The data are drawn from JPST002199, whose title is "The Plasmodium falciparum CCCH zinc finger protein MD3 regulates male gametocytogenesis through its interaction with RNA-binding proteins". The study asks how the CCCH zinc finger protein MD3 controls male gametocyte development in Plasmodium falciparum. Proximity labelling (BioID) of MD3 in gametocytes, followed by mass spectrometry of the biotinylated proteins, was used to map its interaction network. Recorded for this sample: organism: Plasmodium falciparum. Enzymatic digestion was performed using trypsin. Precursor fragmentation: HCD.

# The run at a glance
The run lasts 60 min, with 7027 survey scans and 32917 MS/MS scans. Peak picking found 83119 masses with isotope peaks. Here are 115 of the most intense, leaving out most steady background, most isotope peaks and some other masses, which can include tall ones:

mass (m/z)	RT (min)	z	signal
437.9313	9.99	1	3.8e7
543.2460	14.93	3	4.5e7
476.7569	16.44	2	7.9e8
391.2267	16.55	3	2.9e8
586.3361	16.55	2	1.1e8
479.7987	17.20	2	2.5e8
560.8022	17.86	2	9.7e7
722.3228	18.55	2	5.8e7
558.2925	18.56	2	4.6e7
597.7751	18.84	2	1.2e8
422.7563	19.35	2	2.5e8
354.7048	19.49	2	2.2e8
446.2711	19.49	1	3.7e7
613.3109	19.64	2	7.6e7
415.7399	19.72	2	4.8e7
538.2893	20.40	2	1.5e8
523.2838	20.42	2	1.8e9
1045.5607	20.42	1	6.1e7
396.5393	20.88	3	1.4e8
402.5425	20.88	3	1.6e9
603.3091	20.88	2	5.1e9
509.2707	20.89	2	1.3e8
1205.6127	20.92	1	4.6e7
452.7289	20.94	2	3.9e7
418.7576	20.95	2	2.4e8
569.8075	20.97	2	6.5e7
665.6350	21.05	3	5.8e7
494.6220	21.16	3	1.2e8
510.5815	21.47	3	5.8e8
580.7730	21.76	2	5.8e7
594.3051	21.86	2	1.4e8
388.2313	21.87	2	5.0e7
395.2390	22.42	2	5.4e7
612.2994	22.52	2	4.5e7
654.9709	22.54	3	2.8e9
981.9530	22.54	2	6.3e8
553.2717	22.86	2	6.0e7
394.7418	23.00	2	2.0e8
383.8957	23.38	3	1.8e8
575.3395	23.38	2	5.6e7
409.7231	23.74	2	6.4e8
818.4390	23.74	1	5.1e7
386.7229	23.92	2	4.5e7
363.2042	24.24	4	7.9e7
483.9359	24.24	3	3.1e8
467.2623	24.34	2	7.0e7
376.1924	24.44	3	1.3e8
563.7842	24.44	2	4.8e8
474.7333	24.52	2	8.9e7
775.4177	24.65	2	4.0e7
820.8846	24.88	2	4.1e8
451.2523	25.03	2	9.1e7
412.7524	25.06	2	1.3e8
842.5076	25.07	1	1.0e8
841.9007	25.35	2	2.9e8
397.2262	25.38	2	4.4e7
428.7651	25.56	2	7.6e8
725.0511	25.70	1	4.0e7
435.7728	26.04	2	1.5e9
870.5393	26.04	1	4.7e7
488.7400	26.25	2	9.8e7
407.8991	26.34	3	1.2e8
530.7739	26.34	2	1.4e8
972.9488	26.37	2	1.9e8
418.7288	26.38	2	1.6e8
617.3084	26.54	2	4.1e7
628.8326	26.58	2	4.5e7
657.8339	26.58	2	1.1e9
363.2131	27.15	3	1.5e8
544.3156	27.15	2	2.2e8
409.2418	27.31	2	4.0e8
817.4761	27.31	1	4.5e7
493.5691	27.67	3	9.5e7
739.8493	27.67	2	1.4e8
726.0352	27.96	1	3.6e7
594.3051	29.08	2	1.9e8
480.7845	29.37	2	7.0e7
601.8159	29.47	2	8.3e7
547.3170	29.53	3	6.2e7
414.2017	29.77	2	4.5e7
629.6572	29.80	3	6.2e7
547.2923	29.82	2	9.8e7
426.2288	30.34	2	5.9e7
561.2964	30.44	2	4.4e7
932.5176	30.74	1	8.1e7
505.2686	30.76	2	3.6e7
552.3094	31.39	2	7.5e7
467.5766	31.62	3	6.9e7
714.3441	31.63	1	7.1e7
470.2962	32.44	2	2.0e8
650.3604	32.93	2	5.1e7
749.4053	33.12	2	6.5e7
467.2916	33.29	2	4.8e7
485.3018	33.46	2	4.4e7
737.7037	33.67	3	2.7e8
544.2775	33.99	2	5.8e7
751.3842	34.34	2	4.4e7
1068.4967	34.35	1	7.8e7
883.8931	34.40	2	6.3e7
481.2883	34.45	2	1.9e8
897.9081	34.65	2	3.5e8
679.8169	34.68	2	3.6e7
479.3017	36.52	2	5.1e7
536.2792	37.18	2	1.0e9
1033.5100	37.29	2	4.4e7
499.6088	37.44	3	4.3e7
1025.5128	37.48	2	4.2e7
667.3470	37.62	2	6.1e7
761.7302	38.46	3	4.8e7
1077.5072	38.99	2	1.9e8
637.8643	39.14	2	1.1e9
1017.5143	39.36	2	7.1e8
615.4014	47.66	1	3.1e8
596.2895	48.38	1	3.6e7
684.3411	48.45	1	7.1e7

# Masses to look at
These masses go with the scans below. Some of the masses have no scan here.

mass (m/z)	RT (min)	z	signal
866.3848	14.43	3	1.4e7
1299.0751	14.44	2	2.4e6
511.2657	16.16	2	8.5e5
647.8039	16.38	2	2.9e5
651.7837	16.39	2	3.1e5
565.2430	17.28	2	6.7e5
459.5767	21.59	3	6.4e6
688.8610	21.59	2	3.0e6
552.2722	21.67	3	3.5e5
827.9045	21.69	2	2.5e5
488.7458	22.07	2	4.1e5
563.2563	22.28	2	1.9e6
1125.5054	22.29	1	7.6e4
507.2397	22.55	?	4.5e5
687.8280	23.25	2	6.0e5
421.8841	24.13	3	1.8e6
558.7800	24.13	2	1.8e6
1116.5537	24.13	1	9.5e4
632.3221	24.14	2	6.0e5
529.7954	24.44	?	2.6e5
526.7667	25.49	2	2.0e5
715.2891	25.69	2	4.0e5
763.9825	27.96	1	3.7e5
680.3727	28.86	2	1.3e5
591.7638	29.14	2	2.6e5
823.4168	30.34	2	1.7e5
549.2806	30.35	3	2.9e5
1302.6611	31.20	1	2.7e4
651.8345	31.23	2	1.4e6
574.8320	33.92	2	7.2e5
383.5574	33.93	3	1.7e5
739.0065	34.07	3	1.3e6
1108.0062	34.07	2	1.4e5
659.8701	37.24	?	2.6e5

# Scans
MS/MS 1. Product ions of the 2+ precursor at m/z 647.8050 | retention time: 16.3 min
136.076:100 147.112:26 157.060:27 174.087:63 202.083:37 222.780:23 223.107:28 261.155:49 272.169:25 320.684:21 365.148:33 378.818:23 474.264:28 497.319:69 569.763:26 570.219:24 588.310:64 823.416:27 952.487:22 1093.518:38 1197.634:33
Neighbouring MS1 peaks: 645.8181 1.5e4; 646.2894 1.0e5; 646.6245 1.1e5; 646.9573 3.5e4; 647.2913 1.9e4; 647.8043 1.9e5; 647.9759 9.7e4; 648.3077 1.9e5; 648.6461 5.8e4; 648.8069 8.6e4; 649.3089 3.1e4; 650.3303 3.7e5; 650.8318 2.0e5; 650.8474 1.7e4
Ions assigned: 147.112 y1, 261.155 y2, 474.264 y4, 588.310 y5, 1093.518 y9, 202.083 b2, 365.148 b3, 174.087 a2, 136.076 Imm-Y
Best hit: NSYDQVNNVNK, probability 0.99

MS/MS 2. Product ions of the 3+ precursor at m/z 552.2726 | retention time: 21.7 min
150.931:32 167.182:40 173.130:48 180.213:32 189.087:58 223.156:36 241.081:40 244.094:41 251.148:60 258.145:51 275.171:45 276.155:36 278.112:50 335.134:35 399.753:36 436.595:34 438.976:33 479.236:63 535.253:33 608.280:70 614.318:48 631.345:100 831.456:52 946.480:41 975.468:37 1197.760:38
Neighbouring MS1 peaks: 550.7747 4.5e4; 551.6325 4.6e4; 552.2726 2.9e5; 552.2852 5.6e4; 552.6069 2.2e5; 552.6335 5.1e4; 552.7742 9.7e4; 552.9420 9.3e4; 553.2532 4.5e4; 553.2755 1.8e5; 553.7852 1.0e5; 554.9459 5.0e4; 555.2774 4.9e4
Ions assigned: 631.345 y5, 831.456 y7, 946.480 y8, 251.148 b2, 479.236 b4, 608.280 b5, 614.318 y5-NH3, 223.156 a2
Best hit: HINNETDSIQENLK, probability 0.90

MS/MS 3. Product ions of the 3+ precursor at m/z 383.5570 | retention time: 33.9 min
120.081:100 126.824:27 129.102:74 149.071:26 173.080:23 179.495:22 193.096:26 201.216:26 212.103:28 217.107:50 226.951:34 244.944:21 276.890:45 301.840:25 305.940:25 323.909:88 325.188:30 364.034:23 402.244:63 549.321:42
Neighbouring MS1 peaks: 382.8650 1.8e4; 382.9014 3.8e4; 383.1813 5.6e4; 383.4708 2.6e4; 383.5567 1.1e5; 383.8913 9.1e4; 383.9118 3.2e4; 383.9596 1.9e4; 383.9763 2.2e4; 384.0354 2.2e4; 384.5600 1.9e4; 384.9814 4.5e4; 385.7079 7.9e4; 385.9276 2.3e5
Ions assigned: 402.244 y3, 549.321 y4, 325.188 PNL internal, 120.081 Imm-F
Best hit: KFPNLFINR, probability 0.90

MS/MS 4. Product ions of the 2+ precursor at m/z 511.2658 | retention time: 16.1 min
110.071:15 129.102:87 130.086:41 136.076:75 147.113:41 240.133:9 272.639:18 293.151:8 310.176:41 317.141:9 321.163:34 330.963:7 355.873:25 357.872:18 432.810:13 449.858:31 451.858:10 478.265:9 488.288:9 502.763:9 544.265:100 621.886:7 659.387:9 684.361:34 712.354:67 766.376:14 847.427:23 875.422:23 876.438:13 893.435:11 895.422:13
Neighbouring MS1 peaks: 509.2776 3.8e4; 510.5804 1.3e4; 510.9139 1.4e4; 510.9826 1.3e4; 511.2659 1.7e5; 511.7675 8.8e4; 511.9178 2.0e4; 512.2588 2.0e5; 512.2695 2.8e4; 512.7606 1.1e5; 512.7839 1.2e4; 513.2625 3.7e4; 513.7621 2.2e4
Ions assigned: 147.113 y1, 310.176 y2, 478.265 y4, 317.141 b2, 544.265 b4, 272.639 b4(2+), 321.163 b5(2+), 712.354 b6, 875.422 b7, 129.102 y1-H2O, 130.086 y1-NH3, 293.151 y2-NH3, 684.361 a6, 847.427 a7, 136.076 Imm-Y
Best hit: C[+57.0215]RLNPAYK, probability 0.98

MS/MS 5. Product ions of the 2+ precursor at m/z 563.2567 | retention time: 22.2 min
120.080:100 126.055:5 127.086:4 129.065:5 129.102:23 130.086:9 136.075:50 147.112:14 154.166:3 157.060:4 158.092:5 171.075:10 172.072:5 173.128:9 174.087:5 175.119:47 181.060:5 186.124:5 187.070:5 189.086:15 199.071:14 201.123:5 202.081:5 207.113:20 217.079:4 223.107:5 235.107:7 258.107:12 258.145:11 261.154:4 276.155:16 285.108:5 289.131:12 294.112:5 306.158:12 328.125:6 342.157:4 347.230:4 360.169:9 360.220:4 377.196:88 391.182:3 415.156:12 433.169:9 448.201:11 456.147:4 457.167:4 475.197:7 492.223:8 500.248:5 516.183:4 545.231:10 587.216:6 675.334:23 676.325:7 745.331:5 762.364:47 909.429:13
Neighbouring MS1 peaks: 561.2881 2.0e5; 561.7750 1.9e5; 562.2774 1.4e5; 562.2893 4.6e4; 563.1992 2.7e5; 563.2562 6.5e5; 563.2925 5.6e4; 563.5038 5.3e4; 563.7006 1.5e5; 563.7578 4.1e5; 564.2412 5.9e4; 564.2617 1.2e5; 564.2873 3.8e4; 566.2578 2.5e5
Ions assigned: 147.112 y1, 276.155 y2, 391.182 y3, 448.201 y4, 675.334 y6, 762.364 y7, 909.429 y8, 217.079 b2, 129.102 y1-H2O, 130.086 y1-NH3, 258.145 y2-H2O, 745.331 y7-NH3, 199.071 b2-H2O, 433.169 b4-H2O, 189.086 a2, 172.072 NG internal, 173.128 SI-CO internal, 201.123 SI internal, 207.113 SF-CO internal, 235.107 SF internal, 120.080 Imm-F
Best hit: ESFSINGDEK, probability 0.99

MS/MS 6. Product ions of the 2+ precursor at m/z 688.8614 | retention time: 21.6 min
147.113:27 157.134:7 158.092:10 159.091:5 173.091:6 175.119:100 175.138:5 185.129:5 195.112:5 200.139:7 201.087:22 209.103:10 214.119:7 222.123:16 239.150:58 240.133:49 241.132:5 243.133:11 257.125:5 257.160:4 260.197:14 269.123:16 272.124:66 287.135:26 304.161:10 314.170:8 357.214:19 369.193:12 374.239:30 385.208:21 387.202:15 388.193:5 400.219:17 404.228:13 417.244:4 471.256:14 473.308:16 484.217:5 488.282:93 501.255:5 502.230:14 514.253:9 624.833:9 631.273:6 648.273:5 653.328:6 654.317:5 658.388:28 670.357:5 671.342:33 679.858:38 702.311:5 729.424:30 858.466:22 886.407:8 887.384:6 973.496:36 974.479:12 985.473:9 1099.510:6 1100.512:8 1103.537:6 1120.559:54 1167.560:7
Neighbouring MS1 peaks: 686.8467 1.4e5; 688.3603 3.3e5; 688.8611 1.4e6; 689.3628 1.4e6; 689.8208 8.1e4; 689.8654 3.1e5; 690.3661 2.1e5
Ions assigned: 147.113 y1, 260.197 y2, 374.239 y3, 473.308 y4, 658.388 y6, 729.424 y7, 858.466 y8, 973.496 y9, 1120.559 y10, 624.833 y11(2+), 257.160 b2, 404.228 b3, 357.214 y3-NH3, 1103.537 y10-NH3, 239.150 b2-H2O, 240.133 b2-NH3, 387.202 b3-NH3, 502.230 b4-NH3, 631.273 b5-NH3, 702.311 b6-NH3, 886.407 b8-H2O, 887.384 b8-NH3, 985.473 b9-H2O, 1099.510 b10-H2O, 679.858 precursor-H2O(2+), 173.091 EA-CO internal, 201.087 EA internal, 214.119 VN internal, 257.125 AGQ internal, 1100.512 b10-H2O+i
Best hit: QKFDEAGQVNLK, probability 0.99

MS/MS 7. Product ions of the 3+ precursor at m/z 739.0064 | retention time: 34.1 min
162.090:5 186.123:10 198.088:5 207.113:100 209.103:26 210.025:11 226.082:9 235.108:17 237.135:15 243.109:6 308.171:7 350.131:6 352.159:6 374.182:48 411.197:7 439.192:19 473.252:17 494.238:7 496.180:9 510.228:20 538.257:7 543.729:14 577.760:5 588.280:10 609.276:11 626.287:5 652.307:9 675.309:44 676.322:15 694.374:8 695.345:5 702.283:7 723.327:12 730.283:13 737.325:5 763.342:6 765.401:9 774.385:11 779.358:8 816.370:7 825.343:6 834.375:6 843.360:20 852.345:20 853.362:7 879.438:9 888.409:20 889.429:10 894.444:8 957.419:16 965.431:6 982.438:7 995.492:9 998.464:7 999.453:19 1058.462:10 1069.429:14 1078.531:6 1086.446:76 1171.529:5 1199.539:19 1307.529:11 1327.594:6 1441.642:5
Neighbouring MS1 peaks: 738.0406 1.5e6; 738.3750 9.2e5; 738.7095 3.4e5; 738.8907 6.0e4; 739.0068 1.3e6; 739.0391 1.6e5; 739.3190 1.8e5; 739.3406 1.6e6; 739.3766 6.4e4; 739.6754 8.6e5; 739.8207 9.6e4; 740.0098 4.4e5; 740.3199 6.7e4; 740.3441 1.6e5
Ions assigned: 374.182 y3, 473.252 y4, 588.280 y5, 675.309 y6, 774.385 y7, 888.409 y8, 235.108 b2, 350.131 b3, 730.283 b6, 843.360 b7, 957.419 b8, 1086.446 b9, 543.729 b9(2+), 1199.539 b10, 1327.594 b11, 1441.642 b12, 998.464 y9-H2O, 999.453 y9-NH3, 982.438 y17-NH3(2+), 825.343 b7-H2O, 1069.429 b9-NH3, 207.113 a2, 702.283 a6, 1058.462 a9, 209.103 HA internal, 237.135 VH internal, 243.109 QN internal, 308.171 VHA internal, 439.192 SDVH internal, 494.238 NEHL internal, 496.180 DNEH internal
Best hit: SFDNEHLNEIQNVSDVHAF, probability 0.99

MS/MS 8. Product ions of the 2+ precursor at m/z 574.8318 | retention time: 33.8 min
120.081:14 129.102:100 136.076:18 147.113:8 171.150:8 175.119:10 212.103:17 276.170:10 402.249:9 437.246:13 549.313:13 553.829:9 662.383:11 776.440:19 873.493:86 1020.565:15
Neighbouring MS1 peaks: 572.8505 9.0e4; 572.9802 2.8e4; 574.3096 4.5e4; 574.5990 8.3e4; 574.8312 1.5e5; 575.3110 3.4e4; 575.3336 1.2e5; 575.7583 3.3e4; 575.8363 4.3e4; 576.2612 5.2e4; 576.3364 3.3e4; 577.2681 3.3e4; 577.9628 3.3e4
Ions assigned: 175.119 y1, 402.249 y3, 549.313 y4, 776.440 y6, 873.493 y7, 437.246 y7(2+), 1020.565 y8, 276.170 b2, 212.103 PN internal, 120.081 Imm-F
Best hit: KFPNLFINR, probability 0.99

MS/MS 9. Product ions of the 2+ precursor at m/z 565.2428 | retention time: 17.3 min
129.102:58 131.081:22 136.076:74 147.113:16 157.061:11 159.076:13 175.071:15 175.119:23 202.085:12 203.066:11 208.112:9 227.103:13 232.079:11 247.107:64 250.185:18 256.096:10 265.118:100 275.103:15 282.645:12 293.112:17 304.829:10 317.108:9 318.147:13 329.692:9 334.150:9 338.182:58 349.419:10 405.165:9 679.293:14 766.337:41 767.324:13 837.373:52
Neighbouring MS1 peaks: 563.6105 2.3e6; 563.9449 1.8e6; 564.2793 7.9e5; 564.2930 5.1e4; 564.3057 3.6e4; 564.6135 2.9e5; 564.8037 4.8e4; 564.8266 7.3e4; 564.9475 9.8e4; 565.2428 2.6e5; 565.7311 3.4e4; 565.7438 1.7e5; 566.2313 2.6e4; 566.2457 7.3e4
Ions assigned: 175.119 y1, 338.182 y2, 282.645 y4(2+), 766.337 y6, 837.373 y7, 293.112 b2, 275.103 b2-H2O, 265.118 a2, 131.081 AS-CO internal, 159.076 AS internal, 175.071 SD-CO internal, 203.066 SD internal, 227.103 PE internal, 136.076 Imm-Y
Best hit: EYASDPEYR, probability 0.95

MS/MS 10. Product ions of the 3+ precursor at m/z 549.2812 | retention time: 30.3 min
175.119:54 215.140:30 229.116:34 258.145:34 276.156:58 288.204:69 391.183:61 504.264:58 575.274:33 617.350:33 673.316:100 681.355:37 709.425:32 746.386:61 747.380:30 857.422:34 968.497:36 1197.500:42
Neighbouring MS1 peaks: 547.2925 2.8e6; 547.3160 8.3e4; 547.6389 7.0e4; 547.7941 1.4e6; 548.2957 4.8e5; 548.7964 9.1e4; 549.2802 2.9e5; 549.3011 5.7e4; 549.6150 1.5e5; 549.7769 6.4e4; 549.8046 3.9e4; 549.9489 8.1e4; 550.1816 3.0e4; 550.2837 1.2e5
Ions assigned: 276.156 y2, 391.183 y3, 504.264 y4, 617.350 y5, 746.386 y6, 673.316 b6, 258.145 y2-H2O, 857.422 y7-NH3, 229.116 EV internal
Best hit: KNVDSEVQEIIDEK, probability 0.90

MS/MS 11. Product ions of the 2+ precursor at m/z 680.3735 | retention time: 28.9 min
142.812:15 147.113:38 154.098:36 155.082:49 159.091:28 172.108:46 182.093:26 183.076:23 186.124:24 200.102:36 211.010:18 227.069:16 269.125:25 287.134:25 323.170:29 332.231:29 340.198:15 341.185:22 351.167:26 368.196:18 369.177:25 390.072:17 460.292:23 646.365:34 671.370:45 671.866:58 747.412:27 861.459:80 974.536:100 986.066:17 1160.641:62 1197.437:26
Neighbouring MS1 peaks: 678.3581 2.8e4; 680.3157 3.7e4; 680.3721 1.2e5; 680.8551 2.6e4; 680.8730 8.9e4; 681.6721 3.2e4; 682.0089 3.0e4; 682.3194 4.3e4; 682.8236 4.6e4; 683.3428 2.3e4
Ions assigned: 147.113 y1, 332.231 y3, 460.292 y4, 646.365 y5, 747.412 y6, 861.459 y7, 974.536 y8, 1160.641 y10, 200.102 b2, 287.134 b3, 182.093 b2-H2O, 183.076 b2-NH3, 269.125 b3-H2O, 368.196 b4-H2O, 369.177 b4-NH3, 172.108 a2, 671.370 precursor-H2O(2+), 671.866 precursor-NH3(2+), 186.124 GK internal, 159.091 Imm-W
Best hit: QASVLNTWQGKK, probability 0.99

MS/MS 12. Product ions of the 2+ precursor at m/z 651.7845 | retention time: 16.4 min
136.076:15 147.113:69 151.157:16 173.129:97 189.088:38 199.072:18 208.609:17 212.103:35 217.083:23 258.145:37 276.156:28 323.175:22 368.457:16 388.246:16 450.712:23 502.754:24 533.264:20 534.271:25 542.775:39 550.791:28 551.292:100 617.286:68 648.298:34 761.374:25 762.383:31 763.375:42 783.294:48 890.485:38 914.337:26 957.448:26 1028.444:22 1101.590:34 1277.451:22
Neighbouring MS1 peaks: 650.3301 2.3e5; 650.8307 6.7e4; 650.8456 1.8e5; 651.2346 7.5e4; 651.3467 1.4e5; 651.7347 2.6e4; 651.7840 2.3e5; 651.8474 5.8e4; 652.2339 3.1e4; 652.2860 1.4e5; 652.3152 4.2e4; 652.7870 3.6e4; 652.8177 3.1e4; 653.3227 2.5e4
Ions assigned: 147.113 y1, 276.156 y2, 763.375 y6, 450.712 y7(2+), 957.448 y8, 217.083 b2, 783.294 b7, 914.337 b8, 258.145 y2-H2O, 199.072 b2-H2O, 189.088 a2
Best hit: DTEGHNEMLEK, probability 0.99

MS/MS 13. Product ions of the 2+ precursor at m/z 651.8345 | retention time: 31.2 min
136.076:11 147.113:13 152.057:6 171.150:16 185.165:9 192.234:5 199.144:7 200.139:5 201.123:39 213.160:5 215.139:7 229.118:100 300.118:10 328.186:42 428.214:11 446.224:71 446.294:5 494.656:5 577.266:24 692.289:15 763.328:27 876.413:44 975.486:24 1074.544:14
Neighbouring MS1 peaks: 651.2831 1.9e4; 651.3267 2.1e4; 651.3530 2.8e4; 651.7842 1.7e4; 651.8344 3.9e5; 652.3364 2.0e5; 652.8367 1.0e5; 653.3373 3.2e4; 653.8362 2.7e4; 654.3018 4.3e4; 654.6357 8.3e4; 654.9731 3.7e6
Ions assigned: 147.113 y1, 446.224 y4, 577.266 y5, 692.289 y6, 763.328 y7, 876.413 y8, 975.486 y9, 1074.544 y10, 229.118 b2, 328.186 b3, 428.214 y4-H2O, 201.123 a2, 171.150 VV-CO internal, 185.165 VL-CO internal, 199.144 VV internal, 213.160 VL internal, 300.118 PSD internal
Best hit: VEVVLADMPSDK, probability 0.99

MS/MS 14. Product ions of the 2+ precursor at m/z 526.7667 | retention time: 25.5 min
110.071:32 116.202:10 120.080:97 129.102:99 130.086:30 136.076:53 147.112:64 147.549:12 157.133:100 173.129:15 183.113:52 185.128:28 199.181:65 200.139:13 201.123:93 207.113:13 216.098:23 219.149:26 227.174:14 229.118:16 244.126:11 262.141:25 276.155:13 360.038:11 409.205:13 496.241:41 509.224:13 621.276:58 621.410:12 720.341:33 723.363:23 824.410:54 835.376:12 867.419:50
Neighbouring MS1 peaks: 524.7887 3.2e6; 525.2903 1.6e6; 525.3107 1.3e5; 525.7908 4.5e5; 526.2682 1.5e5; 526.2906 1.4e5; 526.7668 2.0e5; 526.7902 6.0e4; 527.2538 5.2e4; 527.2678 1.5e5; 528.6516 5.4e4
Ions assigned: 147.112 y1, 262.141 y2, 409.205 y3, 496.241 y4, 723.363 y6, 824.410 y7, 229.118 b2, 129.102 y1-H2O, 130.086 y1-NH3, 244.126 y2-H2O, 201.123 a2, 120.080 Imm-F
Best hit: EVTNLSFDK, probability 0.98

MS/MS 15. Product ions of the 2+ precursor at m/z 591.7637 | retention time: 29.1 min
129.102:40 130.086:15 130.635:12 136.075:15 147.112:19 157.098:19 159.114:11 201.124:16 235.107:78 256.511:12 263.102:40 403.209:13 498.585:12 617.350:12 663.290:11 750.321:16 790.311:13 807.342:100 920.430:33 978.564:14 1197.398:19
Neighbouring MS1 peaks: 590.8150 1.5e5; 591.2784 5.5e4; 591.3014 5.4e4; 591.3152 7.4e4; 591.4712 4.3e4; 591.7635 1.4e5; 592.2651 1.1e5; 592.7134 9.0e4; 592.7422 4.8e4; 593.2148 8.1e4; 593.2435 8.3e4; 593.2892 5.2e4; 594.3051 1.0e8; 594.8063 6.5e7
Ions assigned: 403.209 y3, 663.290 y5, 750.321 y6, 807.342 y7, 920.430 y8, 263.102 b2, 790.311 y7-NH3, 235.107 a2
Best hit: DFLGSMENNR, probability 0.99

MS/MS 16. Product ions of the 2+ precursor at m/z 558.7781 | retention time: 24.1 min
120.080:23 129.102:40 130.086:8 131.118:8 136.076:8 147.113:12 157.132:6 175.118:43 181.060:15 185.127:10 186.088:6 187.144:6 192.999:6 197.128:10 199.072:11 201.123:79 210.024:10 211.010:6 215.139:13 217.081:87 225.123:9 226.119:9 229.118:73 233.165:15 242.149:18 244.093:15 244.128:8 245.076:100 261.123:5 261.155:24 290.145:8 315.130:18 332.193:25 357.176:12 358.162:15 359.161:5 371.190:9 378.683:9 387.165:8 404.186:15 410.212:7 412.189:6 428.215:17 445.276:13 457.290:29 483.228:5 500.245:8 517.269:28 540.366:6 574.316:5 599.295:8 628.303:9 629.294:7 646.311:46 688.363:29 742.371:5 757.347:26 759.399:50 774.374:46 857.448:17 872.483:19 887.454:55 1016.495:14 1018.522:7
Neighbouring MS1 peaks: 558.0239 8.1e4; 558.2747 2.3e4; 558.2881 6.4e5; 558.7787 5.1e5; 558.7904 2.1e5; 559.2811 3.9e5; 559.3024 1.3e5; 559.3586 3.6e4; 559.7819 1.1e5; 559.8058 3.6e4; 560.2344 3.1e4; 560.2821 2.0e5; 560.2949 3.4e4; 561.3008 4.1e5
Ions assigned: 147.113 y1, 261.155 y2, 332.193 y3, 445.276 y4, 574.316 y5, 688.363 y6, 759.399 y7, 872.483 y8, 245.076 b2, 358.162 b3, 129.102 y1-H2O, 130.086 y1-NH3, 244.128 y2-NH3, 742.371 y7-NH3, 217.081 a2, 315.130 ANE internal, 357.176 NEL internal, 428.215 ELAN internal
Best hit: DELANELANK, probability 0.99

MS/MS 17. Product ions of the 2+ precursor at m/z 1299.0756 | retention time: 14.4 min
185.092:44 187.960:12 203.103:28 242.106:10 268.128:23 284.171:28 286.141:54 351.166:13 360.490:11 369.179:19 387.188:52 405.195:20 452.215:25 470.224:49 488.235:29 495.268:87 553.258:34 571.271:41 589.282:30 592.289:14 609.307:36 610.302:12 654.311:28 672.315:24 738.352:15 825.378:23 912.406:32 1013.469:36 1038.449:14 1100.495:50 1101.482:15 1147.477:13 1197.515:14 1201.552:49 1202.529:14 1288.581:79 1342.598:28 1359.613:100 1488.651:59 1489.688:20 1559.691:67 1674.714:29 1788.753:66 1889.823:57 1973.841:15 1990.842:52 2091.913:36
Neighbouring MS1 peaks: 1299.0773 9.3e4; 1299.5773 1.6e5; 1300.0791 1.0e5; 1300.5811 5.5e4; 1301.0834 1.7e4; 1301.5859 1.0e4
Ions assigned: 284.171 y2, 495.268 y4, 609.307 y5, 738.352 y6, 825.378 y7, 912.406 y8, 1013.469 y9, 1100.495 y10, 1201.552 y11, 1288.581 y12, 1359.613 y13, 1488.651 y14, 1559.691 y15, 1674.714 y16, 1788.753 y17, 1889.823 y18, 1990.842 y19, 2091.913 y20, 203.103 b2, 405.195 b4, 1038.449 b10, 592.289 y5-NH3, 1342.598 y13-NH3, 1973.841 y19-NH3, 185.092 b2-H2O, 286.141 b3-H2O, 387.188 b4-H2O, 488.235 b5-H2O, 589.282 b6-H2O
Best hit: TTTTTTTTNDAEASTSTSSENPNHK, probability 0.99

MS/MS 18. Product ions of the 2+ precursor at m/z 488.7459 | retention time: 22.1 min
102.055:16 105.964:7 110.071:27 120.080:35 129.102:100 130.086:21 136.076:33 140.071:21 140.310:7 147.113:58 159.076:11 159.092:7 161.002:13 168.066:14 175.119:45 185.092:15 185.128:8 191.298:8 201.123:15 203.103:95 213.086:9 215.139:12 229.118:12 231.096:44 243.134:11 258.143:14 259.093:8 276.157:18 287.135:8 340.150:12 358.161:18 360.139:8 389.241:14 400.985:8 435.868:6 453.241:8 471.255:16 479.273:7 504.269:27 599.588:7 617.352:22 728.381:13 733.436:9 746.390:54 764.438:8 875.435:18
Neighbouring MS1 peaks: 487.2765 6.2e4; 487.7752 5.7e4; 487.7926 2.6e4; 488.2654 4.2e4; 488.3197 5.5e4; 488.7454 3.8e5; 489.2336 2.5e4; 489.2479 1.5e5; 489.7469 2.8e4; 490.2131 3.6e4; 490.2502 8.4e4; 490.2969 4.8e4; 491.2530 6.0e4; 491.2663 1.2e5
Ions assigned: 147.113 y1, 276.157 y2, 389.241 y3, 504.269 y4, 617.352 y5, 746.390 y6, 875.435 y7, 231.096 b2, 360.139 b3, 129.102 y1-H2O, 130.086 y1-NH3, 258.143 y2-H2O, 728.381 y6-H2O, 213.086 b2-H2O, 203.103 a2, 201.123 ID-CO internal, 215.139 EI-CO internal, 229.118 ID internal, 243.134 EI internal, 259.093 EE internal, 340.150 EID-H2O internal, 358.161 EID internal, 102.055 Imm-E
Best hit: TEEIDLEK, probability 0.99

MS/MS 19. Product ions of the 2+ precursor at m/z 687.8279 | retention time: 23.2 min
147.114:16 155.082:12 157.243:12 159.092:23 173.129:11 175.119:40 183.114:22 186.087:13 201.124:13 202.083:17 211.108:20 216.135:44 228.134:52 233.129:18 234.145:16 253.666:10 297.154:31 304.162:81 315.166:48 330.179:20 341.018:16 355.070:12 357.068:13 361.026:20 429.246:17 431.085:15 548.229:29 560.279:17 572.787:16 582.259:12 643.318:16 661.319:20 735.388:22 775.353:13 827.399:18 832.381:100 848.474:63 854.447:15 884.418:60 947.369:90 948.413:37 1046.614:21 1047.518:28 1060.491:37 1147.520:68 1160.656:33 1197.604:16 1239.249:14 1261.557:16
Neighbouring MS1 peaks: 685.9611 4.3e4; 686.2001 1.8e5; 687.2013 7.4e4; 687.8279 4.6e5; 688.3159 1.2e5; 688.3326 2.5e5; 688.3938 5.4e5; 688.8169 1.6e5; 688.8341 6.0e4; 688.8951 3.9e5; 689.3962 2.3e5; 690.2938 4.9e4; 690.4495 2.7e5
Ions assigned: 175.119 y1, 304.162 y2, 548.229 y4, 661.319 y5, 775.353 y6, 832.381 y7, 1060.491 y9, 1147.520 y10, 1261.557 y11, 228.134 b2, 315.166 b3, 211.108 b2-NH3, 297.154 b3-H2O, 173.129 SL-CO internal, 183.114 SL-H2O internal, 201.124 SL internal, 202.083 NS internal
Best hit: INSLDGNIEDER, probability 0.99

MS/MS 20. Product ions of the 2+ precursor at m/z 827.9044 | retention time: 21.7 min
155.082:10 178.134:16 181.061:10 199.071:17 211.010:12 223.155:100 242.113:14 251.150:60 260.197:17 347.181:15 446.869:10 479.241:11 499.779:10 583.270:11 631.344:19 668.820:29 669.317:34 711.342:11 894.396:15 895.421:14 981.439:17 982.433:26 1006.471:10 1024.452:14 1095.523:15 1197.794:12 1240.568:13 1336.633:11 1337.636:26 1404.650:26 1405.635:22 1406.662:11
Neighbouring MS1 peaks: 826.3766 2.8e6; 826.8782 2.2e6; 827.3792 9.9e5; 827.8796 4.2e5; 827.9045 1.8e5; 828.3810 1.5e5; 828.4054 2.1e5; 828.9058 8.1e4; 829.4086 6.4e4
The same neutral mass as scan 2, at another charge and at about the same time. Recurring here: scan 2's b2, b4 and y5.
Ions assigned: 260.197 y2, 631.344 y5, 1404.650 y12, 251.150 b2, 479.241 b4, 1024.452 b9, 347.181 b3-H2O, 1006.471 b9-H2O, 223.155 a2
Best hit: HINNETDSIQENLK, probability 0.90

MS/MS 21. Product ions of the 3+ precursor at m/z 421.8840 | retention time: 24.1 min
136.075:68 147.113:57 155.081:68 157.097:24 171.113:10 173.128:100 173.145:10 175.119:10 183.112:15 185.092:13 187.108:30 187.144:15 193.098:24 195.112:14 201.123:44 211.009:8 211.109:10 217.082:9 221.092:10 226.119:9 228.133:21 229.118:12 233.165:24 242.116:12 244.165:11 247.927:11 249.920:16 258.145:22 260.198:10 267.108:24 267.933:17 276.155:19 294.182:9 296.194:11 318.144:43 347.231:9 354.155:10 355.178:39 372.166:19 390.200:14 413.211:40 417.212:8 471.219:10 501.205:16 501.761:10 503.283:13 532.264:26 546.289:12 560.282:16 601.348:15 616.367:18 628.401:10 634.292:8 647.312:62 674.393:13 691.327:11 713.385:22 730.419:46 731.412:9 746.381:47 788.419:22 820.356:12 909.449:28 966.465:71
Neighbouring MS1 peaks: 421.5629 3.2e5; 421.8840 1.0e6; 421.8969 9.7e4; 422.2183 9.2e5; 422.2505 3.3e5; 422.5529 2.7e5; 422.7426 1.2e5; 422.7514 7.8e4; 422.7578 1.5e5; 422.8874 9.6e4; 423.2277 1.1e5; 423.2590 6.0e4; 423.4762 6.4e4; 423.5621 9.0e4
Ions assigned: 147.113 y1, 276.155 y2, 413.211 y3, 560.282 y4, 647.312 y5, 746.381 y6, 909.449 y7, 966.465 y8, 532.264 y9(2+), 355.178 y9(3+), 201.123 b2, 258.145 y2-H2O, 183.112 b2-H2O, 173.128 a2, 155.081 PG internal, 157.097 SP-CO internal, 185.092 SP internal, 187.108 VS internal, 193.098 GY-CO internal, 221.092 GY internal, 267.108 HE internal, 318.144 PGY internal, 354.155 SFH-H2O internal, 372.166 SFH internal, 417.212 PGYV internal, 501.205 SFHE internal, 136.075 Imm-Y
Best hit: ISPGYVSFHEK, probability 0.99

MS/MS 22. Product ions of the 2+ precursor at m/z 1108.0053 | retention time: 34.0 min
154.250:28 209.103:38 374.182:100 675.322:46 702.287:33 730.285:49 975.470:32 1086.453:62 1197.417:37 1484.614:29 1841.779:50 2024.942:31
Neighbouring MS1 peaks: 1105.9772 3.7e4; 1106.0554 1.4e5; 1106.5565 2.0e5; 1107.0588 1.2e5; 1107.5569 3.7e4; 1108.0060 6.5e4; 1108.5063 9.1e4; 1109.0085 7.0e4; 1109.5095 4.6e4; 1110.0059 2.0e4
Same neutral mass as scan 7, at another charge and at about the same time. Recurring here: that scan's b6, b9, y3 and y6.
Ions assigned: 374.182 y3, 675.322 y6, 730.285 b6, 1086.453 b9, 702.287 a6, 209.103 HA internal
Best hit: SFDNEHLNEIQNVSDVHAF, probability 0.60

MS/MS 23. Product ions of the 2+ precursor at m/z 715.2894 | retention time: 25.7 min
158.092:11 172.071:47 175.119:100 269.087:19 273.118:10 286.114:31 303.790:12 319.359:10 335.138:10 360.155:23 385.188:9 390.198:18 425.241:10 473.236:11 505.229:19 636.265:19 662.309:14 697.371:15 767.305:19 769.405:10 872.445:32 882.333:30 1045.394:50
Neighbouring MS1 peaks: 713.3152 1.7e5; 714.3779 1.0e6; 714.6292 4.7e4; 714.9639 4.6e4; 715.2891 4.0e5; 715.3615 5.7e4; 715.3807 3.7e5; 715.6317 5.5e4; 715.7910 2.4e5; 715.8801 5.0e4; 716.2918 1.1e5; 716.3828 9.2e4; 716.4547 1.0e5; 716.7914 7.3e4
Ions assigned: 390.198 y3, 505.229 y4, 636.265 y5, 767.305 y6, 882.333 y7, 1045.394 y8, 172.071 b2, 286.114 b3, 269.087 b3-NH3
Best hit: NGNVYDMMDNEK, probability 0.99

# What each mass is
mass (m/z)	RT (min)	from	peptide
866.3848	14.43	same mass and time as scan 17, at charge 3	TTTTTTTTNDAEASTSTSSENPNHK
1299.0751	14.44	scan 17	TTTTTTTTNDAEASTSTSSENPNHK
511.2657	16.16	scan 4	C[+57.0215]RLNPAYK
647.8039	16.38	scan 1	NSYDQVNNVNK
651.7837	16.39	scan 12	DTEGHNEMLEK
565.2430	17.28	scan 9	EYASDPEYR
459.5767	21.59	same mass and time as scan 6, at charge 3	QKFDEAGQVNLK
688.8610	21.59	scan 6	QKFDEAGQVNLK
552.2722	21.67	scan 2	HINNETDSIQENLK
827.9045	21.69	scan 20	HINNETDSIQENLK
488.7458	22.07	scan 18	TEEIDLEK
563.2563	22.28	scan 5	ESFSINGDEK
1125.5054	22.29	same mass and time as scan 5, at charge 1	ESFSINGDEK
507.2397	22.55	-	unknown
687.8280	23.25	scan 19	INSLDGNIEDER
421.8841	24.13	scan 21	ISPGYVSFHEK
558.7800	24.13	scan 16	DELANELANK
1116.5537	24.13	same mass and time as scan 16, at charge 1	DELANELANK
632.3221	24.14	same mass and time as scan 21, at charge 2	ISPGYVSFHEK
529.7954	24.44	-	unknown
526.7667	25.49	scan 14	EVTNLSFDK
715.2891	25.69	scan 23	NGNVYDMMDNEK
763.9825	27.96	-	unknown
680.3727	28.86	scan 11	QASVLNTWQGKK
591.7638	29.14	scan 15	DFLGSMENNR
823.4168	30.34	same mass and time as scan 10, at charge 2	KNVDSEVQEIIDEK
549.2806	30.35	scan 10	KNVDSEVQEIIDEK
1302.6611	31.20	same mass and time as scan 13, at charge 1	VEVVLADMPSDK
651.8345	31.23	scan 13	VEVVLADMPSDK
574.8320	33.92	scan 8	KFPNLFINR
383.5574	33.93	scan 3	KFPNLFINR
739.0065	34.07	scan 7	SFDNEHLNEIQNVSDVHAF
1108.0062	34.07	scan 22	SFDNEHLNEIQNVSDVHAF (uncertain)
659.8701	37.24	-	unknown